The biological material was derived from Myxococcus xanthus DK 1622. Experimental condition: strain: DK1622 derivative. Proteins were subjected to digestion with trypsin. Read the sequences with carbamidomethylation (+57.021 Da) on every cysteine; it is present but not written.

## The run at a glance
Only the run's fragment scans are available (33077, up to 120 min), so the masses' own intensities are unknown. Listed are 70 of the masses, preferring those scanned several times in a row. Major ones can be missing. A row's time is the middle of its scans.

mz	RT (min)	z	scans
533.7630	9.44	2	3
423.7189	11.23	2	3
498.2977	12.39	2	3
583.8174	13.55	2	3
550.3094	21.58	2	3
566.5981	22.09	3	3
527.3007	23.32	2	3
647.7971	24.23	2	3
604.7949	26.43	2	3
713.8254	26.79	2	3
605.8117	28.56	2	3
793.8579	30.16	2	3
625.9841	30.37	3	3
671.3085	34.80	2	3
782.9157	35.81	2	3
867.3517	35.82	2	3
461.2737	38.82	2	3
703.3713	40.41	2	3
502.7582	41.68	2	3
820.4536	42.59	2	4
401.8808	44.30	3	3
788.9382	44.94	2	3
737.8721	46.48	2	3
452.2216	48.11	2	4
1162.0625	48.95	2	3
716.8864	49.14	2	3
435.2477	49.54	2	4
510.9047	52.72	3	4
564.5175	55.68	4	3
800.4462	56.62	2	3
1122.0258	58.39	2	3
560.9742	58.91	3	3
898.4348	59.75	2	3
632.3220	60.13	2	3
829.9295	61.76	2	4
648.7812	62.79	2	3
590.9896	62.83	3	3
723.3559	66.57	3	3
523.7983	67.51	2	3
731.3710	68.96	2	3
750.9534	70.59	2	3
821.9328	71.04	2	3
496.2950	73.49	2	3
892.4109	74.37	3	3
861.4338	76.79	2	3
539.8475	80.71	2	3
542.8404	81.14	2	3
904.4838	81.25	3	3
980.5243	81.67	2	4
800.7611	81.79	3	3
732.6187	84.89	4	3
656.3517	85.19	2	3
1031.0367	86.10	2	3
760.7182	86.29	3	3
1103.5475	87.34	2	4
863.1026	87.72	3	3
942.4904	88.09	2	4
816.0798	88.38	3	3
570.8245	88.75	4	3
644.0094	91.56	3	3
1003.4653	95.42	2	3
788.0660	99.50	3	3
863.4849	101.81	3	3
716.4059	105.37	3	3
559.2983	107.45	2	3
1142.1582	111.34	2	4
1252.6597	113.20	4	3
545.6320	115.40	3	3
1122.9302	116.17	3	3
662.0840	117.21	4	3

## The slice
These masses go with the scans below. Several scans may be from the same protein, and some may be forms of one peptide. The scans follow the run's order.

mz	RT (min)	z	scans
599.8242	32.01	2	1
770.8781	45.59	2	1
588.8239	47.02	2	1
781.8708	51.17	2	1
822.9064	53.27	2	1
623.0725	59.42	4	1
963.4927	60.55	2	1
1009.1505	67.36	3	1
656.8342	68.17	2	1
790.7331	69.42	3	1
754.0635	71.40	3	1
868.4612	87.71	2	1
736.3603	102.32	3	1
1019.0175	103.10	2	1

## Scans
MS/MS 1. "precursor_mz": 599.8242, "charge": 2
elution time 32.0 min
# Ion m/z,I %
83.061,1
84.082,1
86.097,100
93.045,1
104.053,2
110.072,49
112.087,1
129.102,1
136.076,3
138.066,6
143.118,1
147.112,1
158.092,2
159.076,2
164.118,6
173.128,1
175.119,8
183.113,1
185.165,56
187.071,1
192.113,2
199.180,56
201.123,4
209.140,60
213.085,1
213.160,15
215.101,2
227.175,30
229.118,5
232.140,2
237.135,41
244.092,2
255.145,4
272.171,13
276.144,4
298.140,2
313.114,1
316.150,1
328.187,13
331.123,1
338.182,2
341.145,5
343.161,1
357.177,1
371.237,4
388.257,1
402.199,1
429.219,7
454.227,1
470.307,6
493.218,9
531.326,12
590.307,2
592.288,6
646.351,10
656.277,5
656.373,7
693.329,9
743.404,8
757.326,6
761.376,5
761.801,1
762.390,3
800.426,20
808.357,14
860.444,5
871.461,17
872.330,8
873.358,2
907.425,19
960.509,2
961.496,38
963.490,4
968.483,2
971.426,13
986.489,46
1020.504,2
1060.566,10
Proposed sequence: VIDAGSGEVVPR, probability 99%
Protein: AMP-binding enzyme (MXAN_1573, Q1DBZ8)
Peak assignments: 86.097 -> immonium L/I, 185.165 -> a2, 986.489 -> y10, 800.426 -> y8, 871.461 -> y9, 213.160 -> b2, 328.187 -> b3, 272.171 -> y2, 175.119 -> y1, 743.404 -> y7, 656.373 -> y6, 470.307 -> y4, 371.237 -> y3, 255.145 -> y2-NH3, 244.092 -> int DAG, 158.092 -> y1-NH3, 968.483 -> y10-H2O, 112.087 -> immonium R-NH3, 357.177 -> int IDAG, 331.123 -> int DAGS

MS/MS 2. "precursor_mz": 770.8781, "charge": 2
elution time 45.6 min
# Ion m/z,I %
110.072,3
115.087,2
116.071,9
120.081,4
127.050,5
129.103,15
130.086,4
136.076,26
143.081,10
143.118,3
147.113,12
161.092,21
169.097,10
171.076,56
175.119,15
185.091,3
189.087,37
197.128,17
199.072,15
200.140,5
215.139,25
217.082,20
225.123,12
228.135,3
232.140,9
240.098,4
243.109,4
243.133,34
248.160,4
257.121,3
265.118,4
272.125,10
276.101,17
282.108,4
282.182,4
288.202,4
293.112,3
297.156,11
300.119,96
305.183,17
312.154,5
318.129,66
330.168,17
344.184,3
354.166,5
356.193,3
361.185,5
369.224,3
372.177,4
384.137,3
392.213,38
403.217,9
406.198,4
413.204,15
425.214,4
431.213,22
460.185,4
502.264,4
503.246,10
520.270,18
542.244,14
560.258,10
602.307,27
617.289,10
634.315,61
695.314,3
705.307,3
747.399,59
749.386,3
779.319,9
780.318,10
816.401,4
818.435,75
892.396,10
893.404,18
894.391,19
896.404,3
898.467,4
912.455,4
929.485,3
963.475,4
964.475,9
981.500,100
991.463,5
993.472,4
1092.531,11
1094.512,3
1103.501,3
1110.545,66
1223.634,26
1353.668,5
Proposed sequence: TSELEYALNQSGTK, probability 99%
Protein: AMP-binding enzyme (MXAN_1573, Q1DBZ8)
Peak assignments: 981.500 -> y9, 300.119 -> b3-H2O, 818.435 -> y8, 318.129 -> b3, 1110.545 -> y10, 634.315 -> y6, 747.399 -> y7, 171.076 -> b2-H2O, 392.213 -> y4, 189.087 -> b2, 1223.634 -> y11, 136.076 -> immonium Y, 431.213 -> b4, 161.092 -> a2, 217.082 -> int SE, 520.270 -> y5, 305.183 -> y3, 330.168 -> int SEL, 199.072 -> int SE-H2O, 129.103 -> y1-H2O, 413.204 -> b4-H2O, 542.244 -> b5-H2O, 147.113 -> y1, 1092.531 -> y10-H2O, 560.258 -> b5, 617.289 -> y6-NH3, 503.246 -> y5-NH3, 403.217 -> a4, 964.475 -> y9-NH3, 200.140 -> int LN-CO, 312.154 -> int SEL-H2O, 354.166 -> int ELE-H2O, 502.264 -> y5-H2O, 372.177 -> int ELE, 243.109 -> int NQ, 248.160 -> y2, 130.086 -> y1-NH3, 406.198 -> int LEY, 265.118 -> int EY-CO, 356.193 -> int LNQ, 705.307 -> b6-H2O, 228.135 -> int LN, 293.112 -> int EY
Probable second peptide in the scan: ELDRDTYPAQQVISESDEGR, charge 3, m/z 770.03; its peaks: 175.119 -> y1, 232.140 -> y2, 243.133 -> b2, 361.185 -> y3, 779.319 -> y7, 892.396 -> y8, 893.404 -> b7, 991.463 -> y9

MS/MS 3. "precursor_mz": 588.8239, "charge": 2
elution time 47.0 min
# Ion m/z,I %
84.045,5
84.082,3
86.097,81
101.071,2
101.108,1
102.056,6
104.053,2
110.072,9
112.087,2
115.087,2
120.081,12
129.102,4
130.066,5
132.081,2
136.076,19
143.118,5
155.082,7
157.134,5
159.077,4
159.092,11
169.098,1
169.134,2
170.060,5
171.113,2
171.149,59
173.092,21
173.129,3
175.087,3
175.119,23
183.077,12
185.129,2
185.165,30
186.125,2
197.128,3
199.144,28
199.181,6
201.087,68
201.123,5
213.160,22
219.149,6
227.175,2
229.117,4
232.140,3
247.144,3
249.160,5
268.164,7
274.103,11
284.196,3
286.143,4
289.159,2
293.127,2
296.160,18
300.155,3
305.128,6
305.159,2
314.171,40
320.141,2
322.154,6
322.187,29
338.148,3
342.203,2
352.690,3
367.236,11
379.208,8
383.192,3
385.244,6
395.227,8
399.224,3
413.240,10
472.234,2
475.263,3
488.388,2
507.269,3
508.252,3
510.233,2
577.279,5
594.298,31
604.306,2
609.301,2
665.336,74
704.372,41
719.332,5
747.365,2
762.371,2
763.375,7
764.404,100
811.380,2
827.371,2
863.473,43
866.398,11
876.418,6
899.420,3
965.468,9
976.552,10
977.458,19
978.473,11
Proposed sequence: EALVVASQGFR, probability 99%
Protein: AMP-binding enzyme (MXAN_1573, Q1DBZ8)
Peak assignments: 764.404 -> y7, 86.097 -> immonium L/I, 665.336 -> y6, 201.087 -> b2, 171.149 -> int VV-CO, 863.473 -> y8, 314.171 -> b3, 594.298 -> y5, 322.187 -> y2, 199.144 -> int VV, 175.119 -> y1, 173.092 -> a2, 296.160 -> b3-H2O, 183.077 -> b2-H2O, 120.081 -> immonium F, 976.552 -> y9, 413.240 -> b4, 395.227 -> b4-H2O, 379.208 -> y3, 102.056 -> a1, 385.244 -> a4, 143.118 -> int VA-CO, 84.045 -> immonium E-H2O, 157.134 -> int AL-CO, 159.077 -> int AS, 507.269 -> y4, 284.196 -> int ALV, 171.113 -> int VA, 112.087 -> immonium R-NH3, 101.071 -> immonium Q, 185.129 -> int AL, 305.159 -> y2-NH3
Probable second peptide in the scan: VIVFDESNVR, charge 2, m/z 589.31; its peaks: 213.160 -> b2, 475.263 -> y4, 604.306 -> y5, 719.332 -> y6, 866.398 -> y7, 965.468 -> y8

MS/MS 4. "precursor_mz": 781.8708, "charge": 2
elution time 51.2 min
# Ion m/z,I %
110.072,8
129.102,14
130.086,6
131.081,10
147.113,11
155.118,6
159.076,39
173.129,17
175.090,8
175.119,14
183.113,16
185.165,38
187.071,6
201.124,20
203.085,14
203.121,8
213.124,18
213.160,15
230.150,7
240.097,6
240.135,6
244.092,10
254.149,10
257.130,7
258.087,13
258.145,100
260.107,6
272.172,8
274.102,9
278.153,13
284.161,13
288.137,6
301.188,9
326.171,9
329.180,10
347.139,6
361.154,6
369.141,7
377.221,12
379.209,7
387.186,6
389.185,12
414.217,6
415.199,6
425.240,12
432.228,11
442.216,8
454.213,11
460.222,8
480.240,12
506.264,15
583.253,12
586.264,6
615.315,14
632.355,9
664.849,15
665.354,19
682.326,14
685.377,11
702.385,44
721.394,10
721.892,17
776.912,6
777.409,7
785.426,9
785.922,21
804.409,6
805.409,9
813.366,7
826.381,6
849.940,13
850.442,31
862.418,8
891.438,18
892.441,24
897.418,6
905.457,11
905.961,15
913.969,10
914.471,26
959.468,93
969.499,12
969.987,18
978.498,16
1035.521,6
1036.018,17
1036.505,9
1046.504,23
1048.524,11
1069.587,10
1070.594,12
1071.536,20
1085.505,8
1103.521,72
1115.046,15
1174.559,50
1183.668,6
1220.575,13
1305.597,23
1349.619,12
Proposed sequence: TGVMAGSPCPVEVMK, probability 99%
Protein: AMP-binding enzyme (MXAN_1573, Q1DBZ8)
Peak assignments: 258.145 -> b3, 959.468 -> y8, 1103.521 -> y10, 1174.559 -> y11, 702.385 -> y6, 159.076 -> b2, 1046.504 -> y9, 1305.597 -> y12, 506.264 -> y4, 129.102 -> y1-H2O, 682.326 -> int PCPVEV, 278.153 -> y2, 425.240 -> int PVEV, 480.240 -> y8 2+, 583.253 -> int PCPVE, 389.185 -> b4, 377.221 -> y3, 147.113 -> y1, 432.228 -> a5, 454.213 -> int PCPV, 131.081 -> a2, 326.171 -> int PVE, 442.216 -> b5-H2O, 862.418 -> y7, 1085.505 -> y10-H2O, 460.222 -> b5, 230.150 -> a3, 260.107 -> int MAG, 347.139 -> int MAGS, 240.135 -> b3-H2O, 130.086 -> y1-NH3, 288.137 -> int GVM, 586.264 -> b7-H2O

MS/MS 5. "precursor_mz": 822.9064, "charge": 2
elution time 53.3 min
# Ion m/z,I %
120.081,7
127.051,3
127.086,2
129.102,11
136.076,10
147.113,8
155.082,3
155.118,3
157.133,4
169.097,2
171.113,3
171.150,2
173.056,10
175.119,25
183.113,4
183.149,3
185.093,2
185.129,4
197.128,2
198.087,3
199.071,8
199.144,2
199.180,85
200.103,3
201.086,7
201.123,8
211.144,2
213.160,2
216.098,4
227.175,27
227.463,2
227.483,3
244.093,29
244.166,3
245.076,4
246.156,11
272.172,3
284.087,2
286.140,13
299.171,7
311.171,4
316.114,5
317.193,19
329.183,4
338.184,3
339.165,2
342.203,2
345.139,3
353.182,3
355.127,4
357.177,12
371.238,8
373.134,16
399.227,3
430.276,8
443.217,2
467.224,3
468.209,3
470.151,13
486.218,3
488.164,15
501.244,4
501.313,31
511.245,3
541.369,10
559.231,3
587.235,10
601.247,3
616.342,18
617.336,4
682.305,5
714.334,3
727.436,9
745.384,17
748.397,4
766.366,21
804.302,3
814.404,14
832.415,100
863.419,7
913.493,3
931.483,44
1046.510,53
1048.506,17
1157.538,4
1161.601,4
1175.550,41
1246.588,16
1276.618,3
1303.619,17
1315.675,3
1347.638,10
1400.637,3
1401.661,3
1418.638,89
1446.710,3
Proposed sequence: LLDGAEDVSEDALAAR, probability 99%
Protein: AMP-binding enzyme (MXAN_1573, Q1DBZ8)
Peak assignments: 832.415 -> y8, 1418.638 -> y14, 199.180 -> a2, 1046.510 -> y10, 931.483 -> y9, 1175.550 -> y11, 501.313 -> y5, 244.093 -> int DGA, 227.175 -> b2, 175.119 -> y1, 766.366 -> y15 2+, 317.193 -> y3, 616.342 -> y6, 745.384 -> y7, 1303.619 -> y13, 1246.588 -> y12, 373.134 -> int DGAE, 286.140 -> int LDG, 357.177 -> int LDGA, 246.156 -> y2, 173.056 -> int DG, 430.276 -> y4, 201.086 -> int AE, 316.114 -> int AED, 157.133 -> int AL-CO, 185.129 -> int AL, 245.076 -> int ED, 1157.538 -> y11-H2O, 1400.637 -> y14-H2O, 714.334 -> b7, 399.227 -> b4, 342.203 -> b3

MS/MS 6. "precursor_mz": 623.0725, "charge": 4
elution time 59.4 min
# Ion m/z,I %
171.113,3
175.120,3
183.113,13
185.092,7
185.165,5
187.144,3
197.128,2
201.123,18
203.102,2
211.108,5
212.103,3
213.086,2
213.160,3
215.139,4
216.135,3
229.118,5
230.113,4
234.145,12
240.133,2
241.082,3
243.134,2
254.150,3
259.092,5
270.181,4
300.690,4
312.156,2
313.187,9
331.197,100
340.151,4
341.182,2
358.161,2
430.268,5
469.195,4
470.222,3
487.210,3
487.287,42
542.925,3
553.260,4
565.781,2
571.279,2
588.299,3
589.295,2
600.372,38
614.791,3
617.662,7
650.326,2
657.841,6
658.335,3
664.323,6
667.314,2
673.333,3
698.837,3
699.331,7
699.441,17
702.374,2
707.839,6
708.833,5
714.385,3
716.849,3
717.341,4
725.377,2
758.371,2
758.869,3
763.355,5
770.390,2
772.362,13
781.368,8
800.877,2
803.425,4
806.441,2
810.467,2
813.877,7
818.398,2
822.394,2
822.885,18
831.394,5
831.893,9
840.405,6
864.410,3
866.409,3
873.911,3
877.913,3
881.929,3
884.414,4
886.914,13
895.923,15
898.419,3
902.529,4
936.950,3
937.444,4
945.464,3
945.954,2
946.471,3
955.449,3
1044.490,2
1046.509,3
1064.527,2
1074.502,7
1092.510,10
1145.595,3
Proposed sequence: EVEEFLHAHPGVSETQVIGVPSK, probability 99%
Protein: AMP-binding enzyme (MXAN_1573, Q1DBZ8)
Peak assignments: 331.197 -> y3, 487.287 -> y5, 600.372 -> y6, 201.123 -> a2, 822.885 -> b15-H2O 2+, 699.441 -> y7, 895.923 -> b16 2+, 772.362 -> b14-H2O 2+, 886.914 -> b16-H2O 2+, 234.145 -> y2, 1092.510 -> b9, 313.187 -> y3-H2O, 831.893 -> b15 2+, 781.368 -> b14 2+, 1074.502 -> b9-H2O, 185.092 -> int PS, 664.323 -> b12-H2O 2+, 707.839 -> b13-H2O 2+, 430.268 -> y4, 185.165 -> int VI-CO, 211.108 -> b2-H2O, 229.118 -> b2, 259.092 -> int EE, 300.690 -> y6 2+, 230.113 -> int TQ, 469.195 -> b4-H2O, 340.151 -> b3-H2O, 270.181 -> int VIG, 937.444 -> b8-H2O, 884.414 -> b7, 673.333 -> b12 2+, 213.160 -> int VI, 955.449 -> b8, 171.113 -> int IG, 470.222 -> int PGVSE, 614.791 -> b11-H2O 2+, 254.150 -> int PGV, 936.950 -> b17-NH3 2+, 866.409 -> b7-H2O, 945.464 -> b17 2+, 216.135 -> y2-H2O, 241.082 -> int EE-H2O, 716.849 -> b13 2+, 212.103 -> int TQ-H2O, 810.467 -> y8-NH3, 358.161 -> b3, 197.128 -> int VP, 341.182 -> int PGVS

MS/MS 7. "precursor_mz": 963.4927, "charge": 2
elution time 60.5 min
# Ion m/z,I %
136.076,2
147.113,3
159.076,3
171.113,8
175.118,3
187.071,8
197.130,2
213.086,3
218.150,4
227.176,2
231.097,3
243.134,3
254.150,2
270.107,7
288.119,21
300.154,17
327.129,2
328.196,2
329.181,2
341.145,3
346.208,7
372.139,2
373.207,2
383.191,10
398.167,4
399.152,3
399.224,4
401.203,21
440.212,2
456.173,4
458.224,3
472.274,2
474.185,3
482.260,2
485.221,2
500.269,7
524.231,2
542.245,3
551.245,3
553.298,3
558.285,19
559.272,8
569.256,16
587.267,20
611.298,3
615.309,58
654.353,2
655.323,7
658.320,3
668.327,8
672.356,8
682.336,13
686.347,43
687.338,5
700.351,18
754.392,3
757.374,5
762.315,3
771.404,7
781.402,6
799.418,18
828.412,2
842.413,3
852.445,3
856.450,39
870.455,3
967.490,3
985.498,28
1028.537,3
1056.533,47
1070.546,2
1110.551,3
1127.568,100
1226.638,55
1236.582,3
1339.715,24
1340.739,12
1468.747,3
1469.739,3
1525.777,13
Proposed sequence: LGETGELVAAEGLAGPDQAK, probability 99%
Protein: DGPF domain protein (MXAN_5411, Q1D1B5)
Peak assignments: 1127.568 -> b12, 615.309 -> y6, 1226.638 -> y13, 1056.533 -> y11, 686.347 -> y7, 856.450 -> y9, 985.498 -> y10, 1339.715 -> y14, 288.119 -> int GET, 401.203 -> b4, 587.267 -> b6, 558.285 -> y5, 799.418 -> b8, 700.351 -> b7, 300.154 -> b3, 569.256 -> b6-H2O, 1525.777 -> y16, 682.336 -> b7-H2O, 383.191 -> b4-H2O, 187.071 -> int GE, 171.113 -> b2, 672.356 -> a7, 559.272 -> a6, 270.107 -> int GPD, 346.208 -> y3, 781.402 -> b8-H2O, 399.224 -> int GELV, 218.150 -> y2, 398.167 -> int GPDQ, 147.113 -> y1, 967.490 -> y10-H2O, 870.455 -> b9, 754.392 -> y16-H2O 2+, 341.145 -> int PDQ, 1110.551 -> y12-NH3, 231.097 -> int ET, 159.076 -> int TG, 852.445 -> b9-H2O, 213.086 -> int PD, 243.134 -> int EL, 458.224 -> b5, 440.212 -> b5-H2O, 373.207 -> a4, 1070.546 -> b11, 329.181 -> y3-NH3, 328.196 -> y3-H2O

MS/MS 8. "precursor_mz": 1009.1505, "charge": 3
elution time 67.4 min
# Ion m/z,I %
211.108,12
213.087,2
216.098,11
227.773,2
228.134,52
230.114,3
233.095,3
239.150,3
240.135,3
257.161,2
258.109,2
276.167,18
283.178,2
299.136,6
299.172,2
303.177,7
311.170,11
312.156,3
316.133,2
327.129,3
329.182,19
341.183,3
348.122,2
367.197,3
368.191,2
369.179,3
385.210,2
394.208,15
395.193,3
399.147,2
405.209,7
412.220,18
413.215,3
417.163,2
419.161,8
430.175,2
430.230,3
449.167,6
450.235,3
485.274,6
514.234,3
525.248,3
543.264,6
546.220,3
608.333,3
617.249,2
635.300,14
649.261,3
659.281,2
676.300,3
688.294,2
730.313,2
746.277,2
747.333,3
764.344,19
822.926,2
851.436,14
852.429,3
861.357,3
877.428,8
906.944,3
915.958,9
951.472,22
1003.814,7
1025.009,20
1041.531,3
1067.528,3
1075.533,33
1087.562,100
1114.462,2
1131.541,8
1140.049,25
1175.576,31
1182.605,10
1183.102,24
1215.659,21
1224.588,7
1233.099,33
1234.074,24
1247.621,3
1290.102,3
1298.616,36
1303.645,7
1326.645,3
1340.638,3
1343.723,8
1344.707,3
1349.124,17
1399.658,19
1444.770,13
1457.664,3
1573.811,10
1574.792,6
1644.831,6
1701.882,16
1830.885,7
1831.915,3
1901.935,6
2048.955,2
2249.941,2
Proposed sequence: LNTTMDAETFAEGAETQKPLIETEETR, probability 99%
Protein: Thiamine pyrimidine synthase (MXAN_2831, Q1D8I1)
Peak assignments: 1087.562 -> y9, 228.134 -> b2, 1298.616 -> y23 2+, 1233.099 -> y22 2+, 1075.533 -> y19 2+, 1175.576 -> y21 2+, 1140.049 -> y20 2+, 951.472 -> y17 2+, 1215.659 -> y10, 1025.009 -> y18 2+, 764.344 -> y6, 329.182 -> b3, 1399.658 -> y25 2+, 412.220 -> b4-H2O, 276.167 -> y2, 1349.124 -> y24 2+, 1701.882 -> y15, 635.300 -> y5, 851.436 -> y15 2+, 1444.770 -> y12, 211.108 -> b2-NH3, 311.170 -> b3-H2O, 216.098 -> int NT, 1573.811 -> y13, 915.958 -> y16 2+, 1343.723 -> y11, 877.428 -> y7, 419.161 -> int TMDA, 1131.541 -> b21 2+, 1224.588 -> y22-NH3 2+, 405.209 -> y3, 1901.935 -> y17, 1644.831 -> y14, 543.264 -> b5-H2O, 449.167 -> int TTMD, 233.095 -> int TM, 906.944 -> y16-H2O 2+, 676.300 -> b6, 230.114 -> int TQ, 312.156 -> b3-NH3, 608.333 -> y10 2+, 747.333 -> b7, 1290.102 -> y23-NH3 2+, 430.230 -> b4, 258.109 -> int AEG, 730.313 -> b7-NH3, 822.926 -> y14 2+, 417.163 -> int DAET, 348.122 -> int TMD, 257.161 -> int QK

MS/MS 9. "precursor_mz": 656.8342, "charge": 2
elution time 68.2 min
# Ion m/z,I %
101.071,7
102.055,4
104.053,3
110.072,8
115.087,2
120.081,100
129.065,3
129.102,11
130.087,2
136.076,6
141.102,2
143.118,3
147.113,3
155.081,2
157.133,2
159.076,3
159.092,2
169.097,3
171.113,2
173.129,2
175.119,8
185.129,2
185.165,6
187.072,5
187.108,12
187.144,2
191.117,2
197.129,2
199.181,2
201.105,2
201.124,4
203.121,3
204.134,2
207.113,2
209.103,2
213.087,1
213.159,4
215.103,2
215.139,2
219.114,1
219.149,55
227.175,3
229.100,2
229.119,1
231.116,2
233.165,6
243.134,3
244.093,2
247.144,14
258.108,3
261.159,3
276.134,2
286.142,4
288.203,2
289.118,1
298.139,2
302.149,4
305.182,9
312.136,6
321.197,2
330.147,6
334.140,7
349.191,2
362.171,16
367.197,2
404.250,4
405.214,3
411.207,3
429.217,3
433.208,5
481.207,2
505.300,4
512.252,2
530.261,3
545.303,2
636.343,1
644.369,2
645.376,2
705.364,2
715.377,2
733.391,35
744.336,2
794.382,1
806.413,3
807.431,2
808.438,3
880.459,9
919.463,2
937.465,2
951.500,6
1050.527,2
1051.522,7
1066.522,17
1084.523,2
Proposed sequence: FVDAFPMTVTGK, probability 99%
Protein: AMP-binding enzyme (MXAN_1573, Q1DBZ8)
Peak assignments: 120.081 -> immonium F, 219.149 -> a2, 733.391 -> y7, 1066.522 -> y10, 362.171 -> b3, 247.144 -> b2, 187.108 -> y2-NH3, 129.102 -> y1-H2O, 880.459 -> y8, 305.182 -> y3, 334.140 -> int DAF, 330.147 -> int PMT, 951.500 -> y9, 312.136 -> int PMT-H2O, 433.208 -> b4, 187.072 -> int DA, 404.250 -> y4, 505.300 -> y5, 286.142 -> int VDA, 201.124 -> int TV, 405.214 -> a4, 147.113 -> y1, 104.053 -> immonium M, 429.217 -> int PMTV, 159.076 -> int TG, 530.261 -> int PMTVT, 204.134 -> y2, 229.100 -> int PM, 715.377 -> y7-H2O, 173.129 -> int TV-CO, 367.197 -> y7 2+, 215.103 -> int VD, 191.117 -> int AF-CO, 201.105 -> int PM-CO, 130.087 -> y1-NH3, 219.114 -> int AF, 636.343 -> y6

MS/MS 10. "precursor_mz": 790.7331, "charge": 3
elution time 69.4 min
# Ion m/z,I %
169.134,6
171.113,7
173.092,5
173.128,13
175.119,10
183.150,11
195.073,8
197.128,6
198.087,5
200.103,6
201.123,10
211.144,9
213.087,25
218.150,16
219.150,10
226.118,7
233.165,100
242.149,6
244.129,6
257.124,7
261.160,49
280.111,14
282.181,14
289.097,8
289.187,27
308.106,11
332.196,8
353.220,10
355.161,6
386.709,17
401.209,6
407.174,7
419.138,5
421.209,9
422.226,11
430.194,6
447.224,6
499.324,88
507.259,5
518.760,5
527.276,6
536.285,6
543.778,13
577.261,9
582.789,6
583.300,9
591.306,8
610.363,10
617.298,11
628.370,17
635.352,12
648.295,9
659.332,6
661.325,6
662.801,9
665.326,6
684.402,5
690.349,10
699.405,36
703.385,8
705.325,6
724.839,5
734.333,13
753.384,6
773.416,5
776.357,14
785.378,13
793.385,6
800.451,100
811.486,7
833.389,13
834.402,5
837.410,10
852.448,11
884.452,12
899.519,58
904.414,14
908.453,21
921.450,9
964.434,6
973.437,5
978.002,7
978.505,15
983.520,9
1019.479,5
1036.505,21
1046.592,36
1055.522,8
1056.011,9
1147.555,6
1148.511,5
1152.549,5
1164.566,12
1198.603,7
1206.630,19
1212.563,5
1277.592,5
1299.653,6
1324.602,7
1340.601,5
Proposed sequence: FLADKDFAQQCFVTAEPIAAK, probability 99%
Protein: Thiamine pyrimidine synthase (MXAN_2831, Q1D8I1)
Peak assignments: 800.451 -> y8, 233.165 -> a2, 499.324 -> y5, 899.519 -> y9, 261.160 -> b2, 699.405 -> y7, 1046.592 -> y10, 289.187 -> y3, 908.453 -> b8, 1036.505 -> b9, 1206.630 -> y11, 628.370 -> y6, 218.150 -> y2, 282.181 -> int PIA, 280.111 -> int CF-CO, 1164.566 -> b10, 183.150 -> int PI-CO, 308.106 -> int CF, 353.220 -> int PIAA, 610.363 -> y6-H2O, 837.410 -> b7, 690.349 -> b6, 201.123 -> y2-NH3, 211.144 -> int PI, 662.801 -> b11 2+, 332.196 -> b3, 1055.522 -> y19 2+, 289.097 -> int QC, 257.124 -> int QQ, 1324.602 -> b11, 407.174 -> int CFV, 200.103 -> int AQ, 582.789 -> b10 2+, 244.129 -> int DK, 430.194 -> int ADKD, 659.332 -> y12-NH3 2+, 447.224 -> b4, 1147.555 -> b10-NH3, 173.092 -> int TA, 1019.479 -> b9-NH3, 518.760 -> b9 2+
Probable second peptide in the scan: HGLEVVHAWGMTEMSPVGTMAK, charge 3, m/z 790.05; its peaks: 507.259 -> y5, 536.285 -> b5, 635.352 -> b6, 703.385 -> y7, 921.450 -> y9

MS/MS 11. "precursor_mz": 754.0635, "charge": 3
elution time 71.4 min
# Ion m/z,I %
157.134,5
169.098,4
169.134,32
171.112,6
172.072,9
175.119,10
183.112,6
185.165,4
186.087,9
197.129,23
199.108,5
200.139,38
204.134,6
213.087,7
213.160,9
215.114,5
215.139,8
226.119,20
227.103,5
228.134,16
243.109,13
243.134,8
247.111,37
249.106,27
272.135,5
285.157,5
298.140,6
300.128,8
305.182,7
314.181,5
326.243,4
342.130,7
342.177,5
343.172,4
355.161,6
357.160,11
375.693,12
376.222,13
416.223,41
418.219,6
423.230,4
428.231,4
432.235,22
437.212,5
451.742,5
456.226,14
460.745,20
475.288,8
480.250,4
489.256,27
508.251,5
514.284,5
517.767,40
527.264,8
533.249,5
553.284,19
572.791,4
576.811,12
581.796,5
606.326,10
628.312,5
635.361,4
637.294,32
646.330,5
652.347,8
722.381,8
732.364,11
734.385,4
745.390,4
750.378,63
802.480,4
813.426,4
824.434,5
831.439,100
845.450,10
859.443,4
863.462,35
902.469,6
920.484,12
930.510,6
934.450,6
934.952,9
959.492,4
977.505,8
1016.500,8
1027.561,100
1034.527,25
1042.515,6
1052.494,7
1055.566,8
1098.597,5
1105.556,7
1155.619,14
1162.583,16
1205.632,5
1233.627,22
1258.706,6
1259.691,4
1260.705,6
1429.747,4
Proposed sequence: HGLEAEILGGGAGAPVPQMVATGK, probability 99%
Protein: Thiamine pyrimidine synthase (MXAN_2831, Q1D8I1)
Peak assignments: 831.439 -> y8, 1027.561 -> y10, 750.378 -> b7, 416.223 -> y8 2+, 517.767 -> b11 2+, 863.462 -> b8, 637.294 -> b6, 169.134 -> int PV-CO, 489.256 -> b10 2+, 1034.527 -> b11, 197.129 -> int PV, 1233.627 -> b14, 432.235 -> b8 2+, 460.745 -> b9 2+, 226.119 -> int PQ, 553.284 -> b12 2+, 228.134 -> int LGG, 1162.583 -> b13, 1155.619 -> y12, 456.226 -> int VPQM, 243.109 -> int GGGA, 376.222 -> y4, 920.484 -> b9, 375.693 -> b7 2+, 732.364 -> b7-H2O, 357.160 -> int PQM, 606.326 -> y6, 845.450 -> b8-H2O, 186.087 -> int GGA, 172.072 -> int GGG, 243.134 -> int LE, 652.347 -> int PVPQMV, 977.505 -> b10, 527.264 -> int PQMVA, 722.381 -> a7, 215.139 -> int LE-CO, 475.288 -> y5, 1105.556 -> b12, 305.182 -> y3, 171.112 -> int GL, 204.134 -> y2, 902.469 -> b9-H2O, 930.510 -> y9, 285.157 -> int LGGG, 628.312 -> int PQMVAT, 508.251 -> b5, 451.742 -> b9-H2O 2+, 581.796 -> b13 2+, 1205.632 -> a14, 514.284 -> y10 2+, 1098.597 -> y11, 437.212 -> b4, 813.426 -> y8-H2O, 572.791 -> b13-H2O 2+, 734.385 -> y7, 169.098 -> int AP, 1429.747 -> b16, 959.492 -> b10-H2O, 423.230 -> b8-H2O 2+, 480.250 -> b10-H2O 2+

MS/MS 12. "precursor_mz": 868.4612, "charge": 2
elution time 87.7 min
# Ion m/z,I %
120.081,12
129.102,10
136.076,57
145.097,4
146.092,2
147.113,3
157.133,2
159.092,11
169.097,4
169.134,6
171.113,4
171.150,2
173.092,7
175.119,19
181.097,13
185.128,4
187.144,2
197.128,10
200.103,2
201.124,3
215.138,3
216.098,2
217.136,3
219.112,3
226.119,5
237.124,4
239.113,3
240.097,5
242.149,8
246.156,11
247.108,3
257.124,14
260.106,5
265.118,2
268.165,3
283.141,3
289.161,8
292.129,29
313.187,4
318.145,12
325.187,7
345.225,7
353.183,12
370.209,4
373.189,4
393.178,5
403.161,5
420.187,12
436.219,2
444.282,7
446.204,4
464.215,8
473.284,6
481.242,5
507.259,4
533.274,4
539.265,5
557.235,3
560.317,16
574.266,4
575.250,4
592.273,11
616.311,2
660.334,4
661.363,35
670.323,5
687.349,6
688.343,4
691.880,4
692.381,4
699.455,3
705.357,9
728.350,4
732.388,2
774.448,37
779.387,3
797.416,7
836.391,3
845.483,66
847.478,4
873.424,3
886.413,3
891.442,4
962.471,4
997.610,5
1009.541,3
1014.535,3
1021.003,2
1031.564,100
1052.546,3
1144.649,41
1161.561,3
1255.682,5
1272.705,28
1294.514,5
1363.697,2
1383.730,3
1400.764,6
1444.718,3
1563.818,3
Proposed sequence: ATYQQLWALTSQVAR, probability 99%
Protein: AMP-binding enzyme (MXAN_1573, Q1DBZ8)
Peak assignments: 1031.564 -> y9, 845.483 -> y8, 136.076 -> immonium Y, 1144.649 -> y10, 774.448 -> y7, 661.363 -> y6, 292.129 -> int YQ, 1272.705 -> y11, 175.119 -> y1, 560.317 -> y5, 257.124 -> int QQ, 318.145 -> b3-H2O, 420.187 -> int YQQ, 246.156 -> y2, 159.092 -> immonium W, 592.273 -> b5, 197.128 -> int LT-H2O, 705.357 -> b6, 242.149 -> int QL, 464.215 -> b4, 173.092 -> b2, 345.225 -> y3, 473.284 -> y4, 687.349 -> b6-H2O, 1400.764 -> y12, 1255.682 -> y11-NH3, 393.178 -> int TYQ, 533.274 -> int YQQL, 145.097 -> a2, 692.381 -> y12-H2O 2+ iso1, 575.250 -> b5-NH3, 691.880 -> y12-H2O 2+, 370.209 -> int QQL, 185.128 -> int AL, 574.266 -> b5-H2O, 171.113 -> int VA, 962.471 -> b8, 237.124 -> int TY-CO, 891.442 -> b7, 446.204 -> b4-H2O, 1383.730 -> y12-NH3, 873.424 -> b7-H2O, 1563.818 -> y13, 247.108 -> int TY-H2O, 1014.535 -> y9-NH3, 215.138 -> int LT, 265.118 -> int TY, 216.098 -> int SQ, 436.219 -> a4, 187.144 -> int LT-CO, 157.133 -> int AL-CO

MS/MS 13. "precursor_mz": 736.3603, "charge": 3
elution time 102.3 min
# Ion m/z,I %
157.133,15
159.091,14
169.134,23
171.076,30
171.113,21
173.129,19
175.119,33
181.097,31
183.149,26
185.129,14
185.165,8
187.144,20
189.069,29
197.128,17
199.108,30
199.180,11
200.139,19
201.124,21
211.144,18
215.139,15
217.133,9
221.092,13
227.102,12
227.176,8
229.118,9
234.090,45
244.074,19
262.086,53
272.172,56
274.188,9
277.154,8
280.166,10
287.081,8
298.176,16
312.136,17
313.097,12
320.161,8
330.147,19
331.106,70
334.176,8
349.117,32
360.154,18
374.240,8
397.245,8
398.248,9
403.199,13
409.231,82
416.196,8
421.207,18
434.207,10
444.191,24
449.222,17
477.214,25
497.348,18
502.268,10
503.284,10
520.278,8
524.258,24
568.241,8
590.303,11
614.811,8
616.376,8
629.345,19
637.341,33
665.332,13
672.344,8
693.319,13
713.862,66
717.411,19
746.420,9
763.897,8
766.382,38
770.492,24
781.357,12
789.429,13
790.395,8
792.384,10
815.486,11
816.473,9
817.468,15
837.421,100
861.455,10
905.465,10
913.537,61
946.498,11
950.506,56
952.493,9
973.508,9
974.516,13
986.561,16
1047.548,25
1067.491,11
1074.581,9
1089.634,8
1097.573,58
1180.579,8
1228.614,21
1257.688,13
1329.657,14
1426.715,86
Proposed sequence: CTSLYGVPTMFIAELDHPR, probability 99%
Protein: AMP-binding enzyme (MXAN_1573, Q1DBZ8)
Peak assignments: 837.421 -> y7, 1426.715 -> y12, 409.231 -> y3, 331.106 -> b3-H2O, 713.862 -> y12 2+, 1097.573 -> y9, 950.506 -> y8, 272.172 -> y2, 262.086 -> b2, 234.090 -> a2, 766.382 -> y6, 637.341 -> y5, 175.119 -> y1, 349.117 -> b3, 181.097 -> int PT-H2O, 199.108 -> int PT, 477.214 -> int PTMF, 444.191 -> b4-H2O, 524.258 -> y4, 169.134 -> int VP-CO, 201.124 -> int SL, 171.113 -> int PT-CO, 1228.614 -> y10, 244.074 -> b2-H2O, 330.147 -> int PTM, 173.129 -> int SL-CO, 421.207 -> int SLYG, 197.128 -> int VP, 312.136 -> int PTM-H2O, 298.176 -> int VPT, 157.133 -> int IA-CO, 185.129 -> int IA, 1329.657 -> y11, 221.092 -> int YG, 665.332 -> y11 2+, 781.357 -> b7, 590.303 -> int PTMFI, 280.166 -> int VPT-H2O, 229.118 -> int LD, 614.811 -> y10 2+, 320.161 -> int YGV, 334.176 -> int LYG, 277.154 -> int LY

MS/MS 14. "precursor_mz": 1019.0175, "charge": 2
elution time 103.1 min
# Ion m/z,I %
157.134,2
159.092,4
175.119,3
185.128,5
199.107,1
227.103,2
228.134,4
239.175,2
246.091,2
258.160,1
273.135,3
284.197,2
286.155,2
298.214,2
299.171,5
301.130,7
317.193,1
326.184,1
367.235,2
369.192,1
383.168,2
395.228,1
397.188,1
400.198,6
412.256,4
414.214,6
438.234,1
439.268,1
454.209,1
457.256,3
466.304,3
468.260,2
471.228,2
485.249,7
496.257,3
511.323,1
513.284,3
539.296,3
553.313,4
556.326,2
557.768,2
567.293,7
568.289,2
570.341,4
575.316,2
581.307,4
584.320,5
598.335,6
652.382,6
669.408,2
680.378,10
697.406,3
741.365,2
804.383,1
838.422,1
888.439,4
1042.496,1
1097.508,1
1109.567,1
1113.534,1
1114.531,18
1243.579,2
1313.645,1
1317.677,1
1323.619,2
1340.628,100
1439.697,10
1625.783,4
Proposed sequence: LALNWVPEPEFGGFYAAR, probability 99%
Protein: Thiamine pyrimidine synthase (MXAN_2831, Q1D8I1)
Peak assignments: 1340.628 -> y12, 1114.531 -> y10, 1439.697 -> y13, 680.378 -> b6-NH3, 301.130 -> int NW, 485.249 -> int ALNW, 598.335 -> b5, 400.198 -> int NWV, 414.214 -> int LNW, 299.171 -> int ALN, 185.128 -> b2, 570.341 -> a5, 159.092 -> immonium W, 581.307 -> b5-NH3, 228.134 -> int LN, 412.256 -> b4, 888.439 -> y8, 1625.783 -> y14, 273.135 -> int NW-CO, 697.406 -> b6, 513.284 -> int LNWV, 175.119 -> y1, 227.103 -> int PE, 1243.579 -> y11, 741.365 -> y7, 298.214 -> b3, 669.408 -> a6, 157.134 -> a2, 286.155 -> int WV, 557.768 -> y10 2+, 258.160 -> int WV-CO, 395.228 -> b4-NH3, 199.107 -> int PE-CO, 804.383 -> y14-H2O 2+, 1097.508 -> y10-NH3, 317.193 -> y3

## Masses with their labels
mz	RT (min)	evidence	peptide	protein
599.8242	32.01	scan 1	VIDAGSGEVVPR	AMP-binding enzyme (Q1DBZ8)
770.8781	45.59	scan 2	TSELEYALNQSGTK	AMP-binding enzyme (Q1DBZ8)
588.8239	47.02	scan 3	EALVVASQGFR	AMP-binding enzyme (Q1DBZ8)
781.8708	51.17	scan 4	TGVMAGSPCPVEVMK	AMP-binding enzyme (Q1DBZ8)
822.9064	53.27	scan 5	LLDGAEDVSEDALAAR	AMP-binding enzyme (Q1DBZ8)
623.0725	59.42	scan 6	EVEEFLHAHPGVSETQVIGVPSK	AMP-binding enzyme (Q1DBZ8)
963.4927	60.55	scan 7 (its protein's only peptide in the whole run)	LGETGELVAAEGLAGPDQAK	DGPF domain protein (Q1D1B5) (rests on one peptide)
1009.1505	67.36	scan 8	LNTTMDAETFAEGAETQKPLIETEETR	Thiamine pyrimidine synthase (Q1D8I1)
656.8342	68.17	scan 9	FVDAFPMTVTGK	AMP-binding enzyme (Q1DBZ8)
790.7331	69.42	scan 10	FLADKDFAQQCFVTAEPIAAK	Thiamine pyrimidine synthase (Q1D8I1)
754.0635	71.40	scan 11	HGLEAEILGGGAGAPVPQMVATGK	Thiamine pyrimidine synthase (Q1D8I1)
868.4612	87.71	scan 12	ATYQQLWALTSQVAR	AMP-binding enzyme (Q1DBZ8)
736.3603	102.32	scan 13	CTSLYGVPTMFIAELDHPR	AMP-binding enzyme (Q1DBZ8)
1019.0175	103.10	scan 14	LALNWVPEPEFGGFYAAR	Thiamine pyrimidine synthase (Q1D8I1)

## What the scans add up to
- Scans 1, 2, 3, 4, 5, 6, 9, 12 and 13: 9 peptides of AMP-binding enzyme (MXAN_1573, Q1DBZ8). These scans cover residues 41-66, 112-125, 165-180, 278-296, 307-321, 372-383, 452-474 and 516-527 of its 552 residues.
- Scans 8, 10, 11 and 14: 4 peptides of Thiamine pyrimidine synthase (MXAN_2831, Q1D8I1). These scans cover residues 53-70, 78-101, 189-209 and 274-300 of its 344 residues.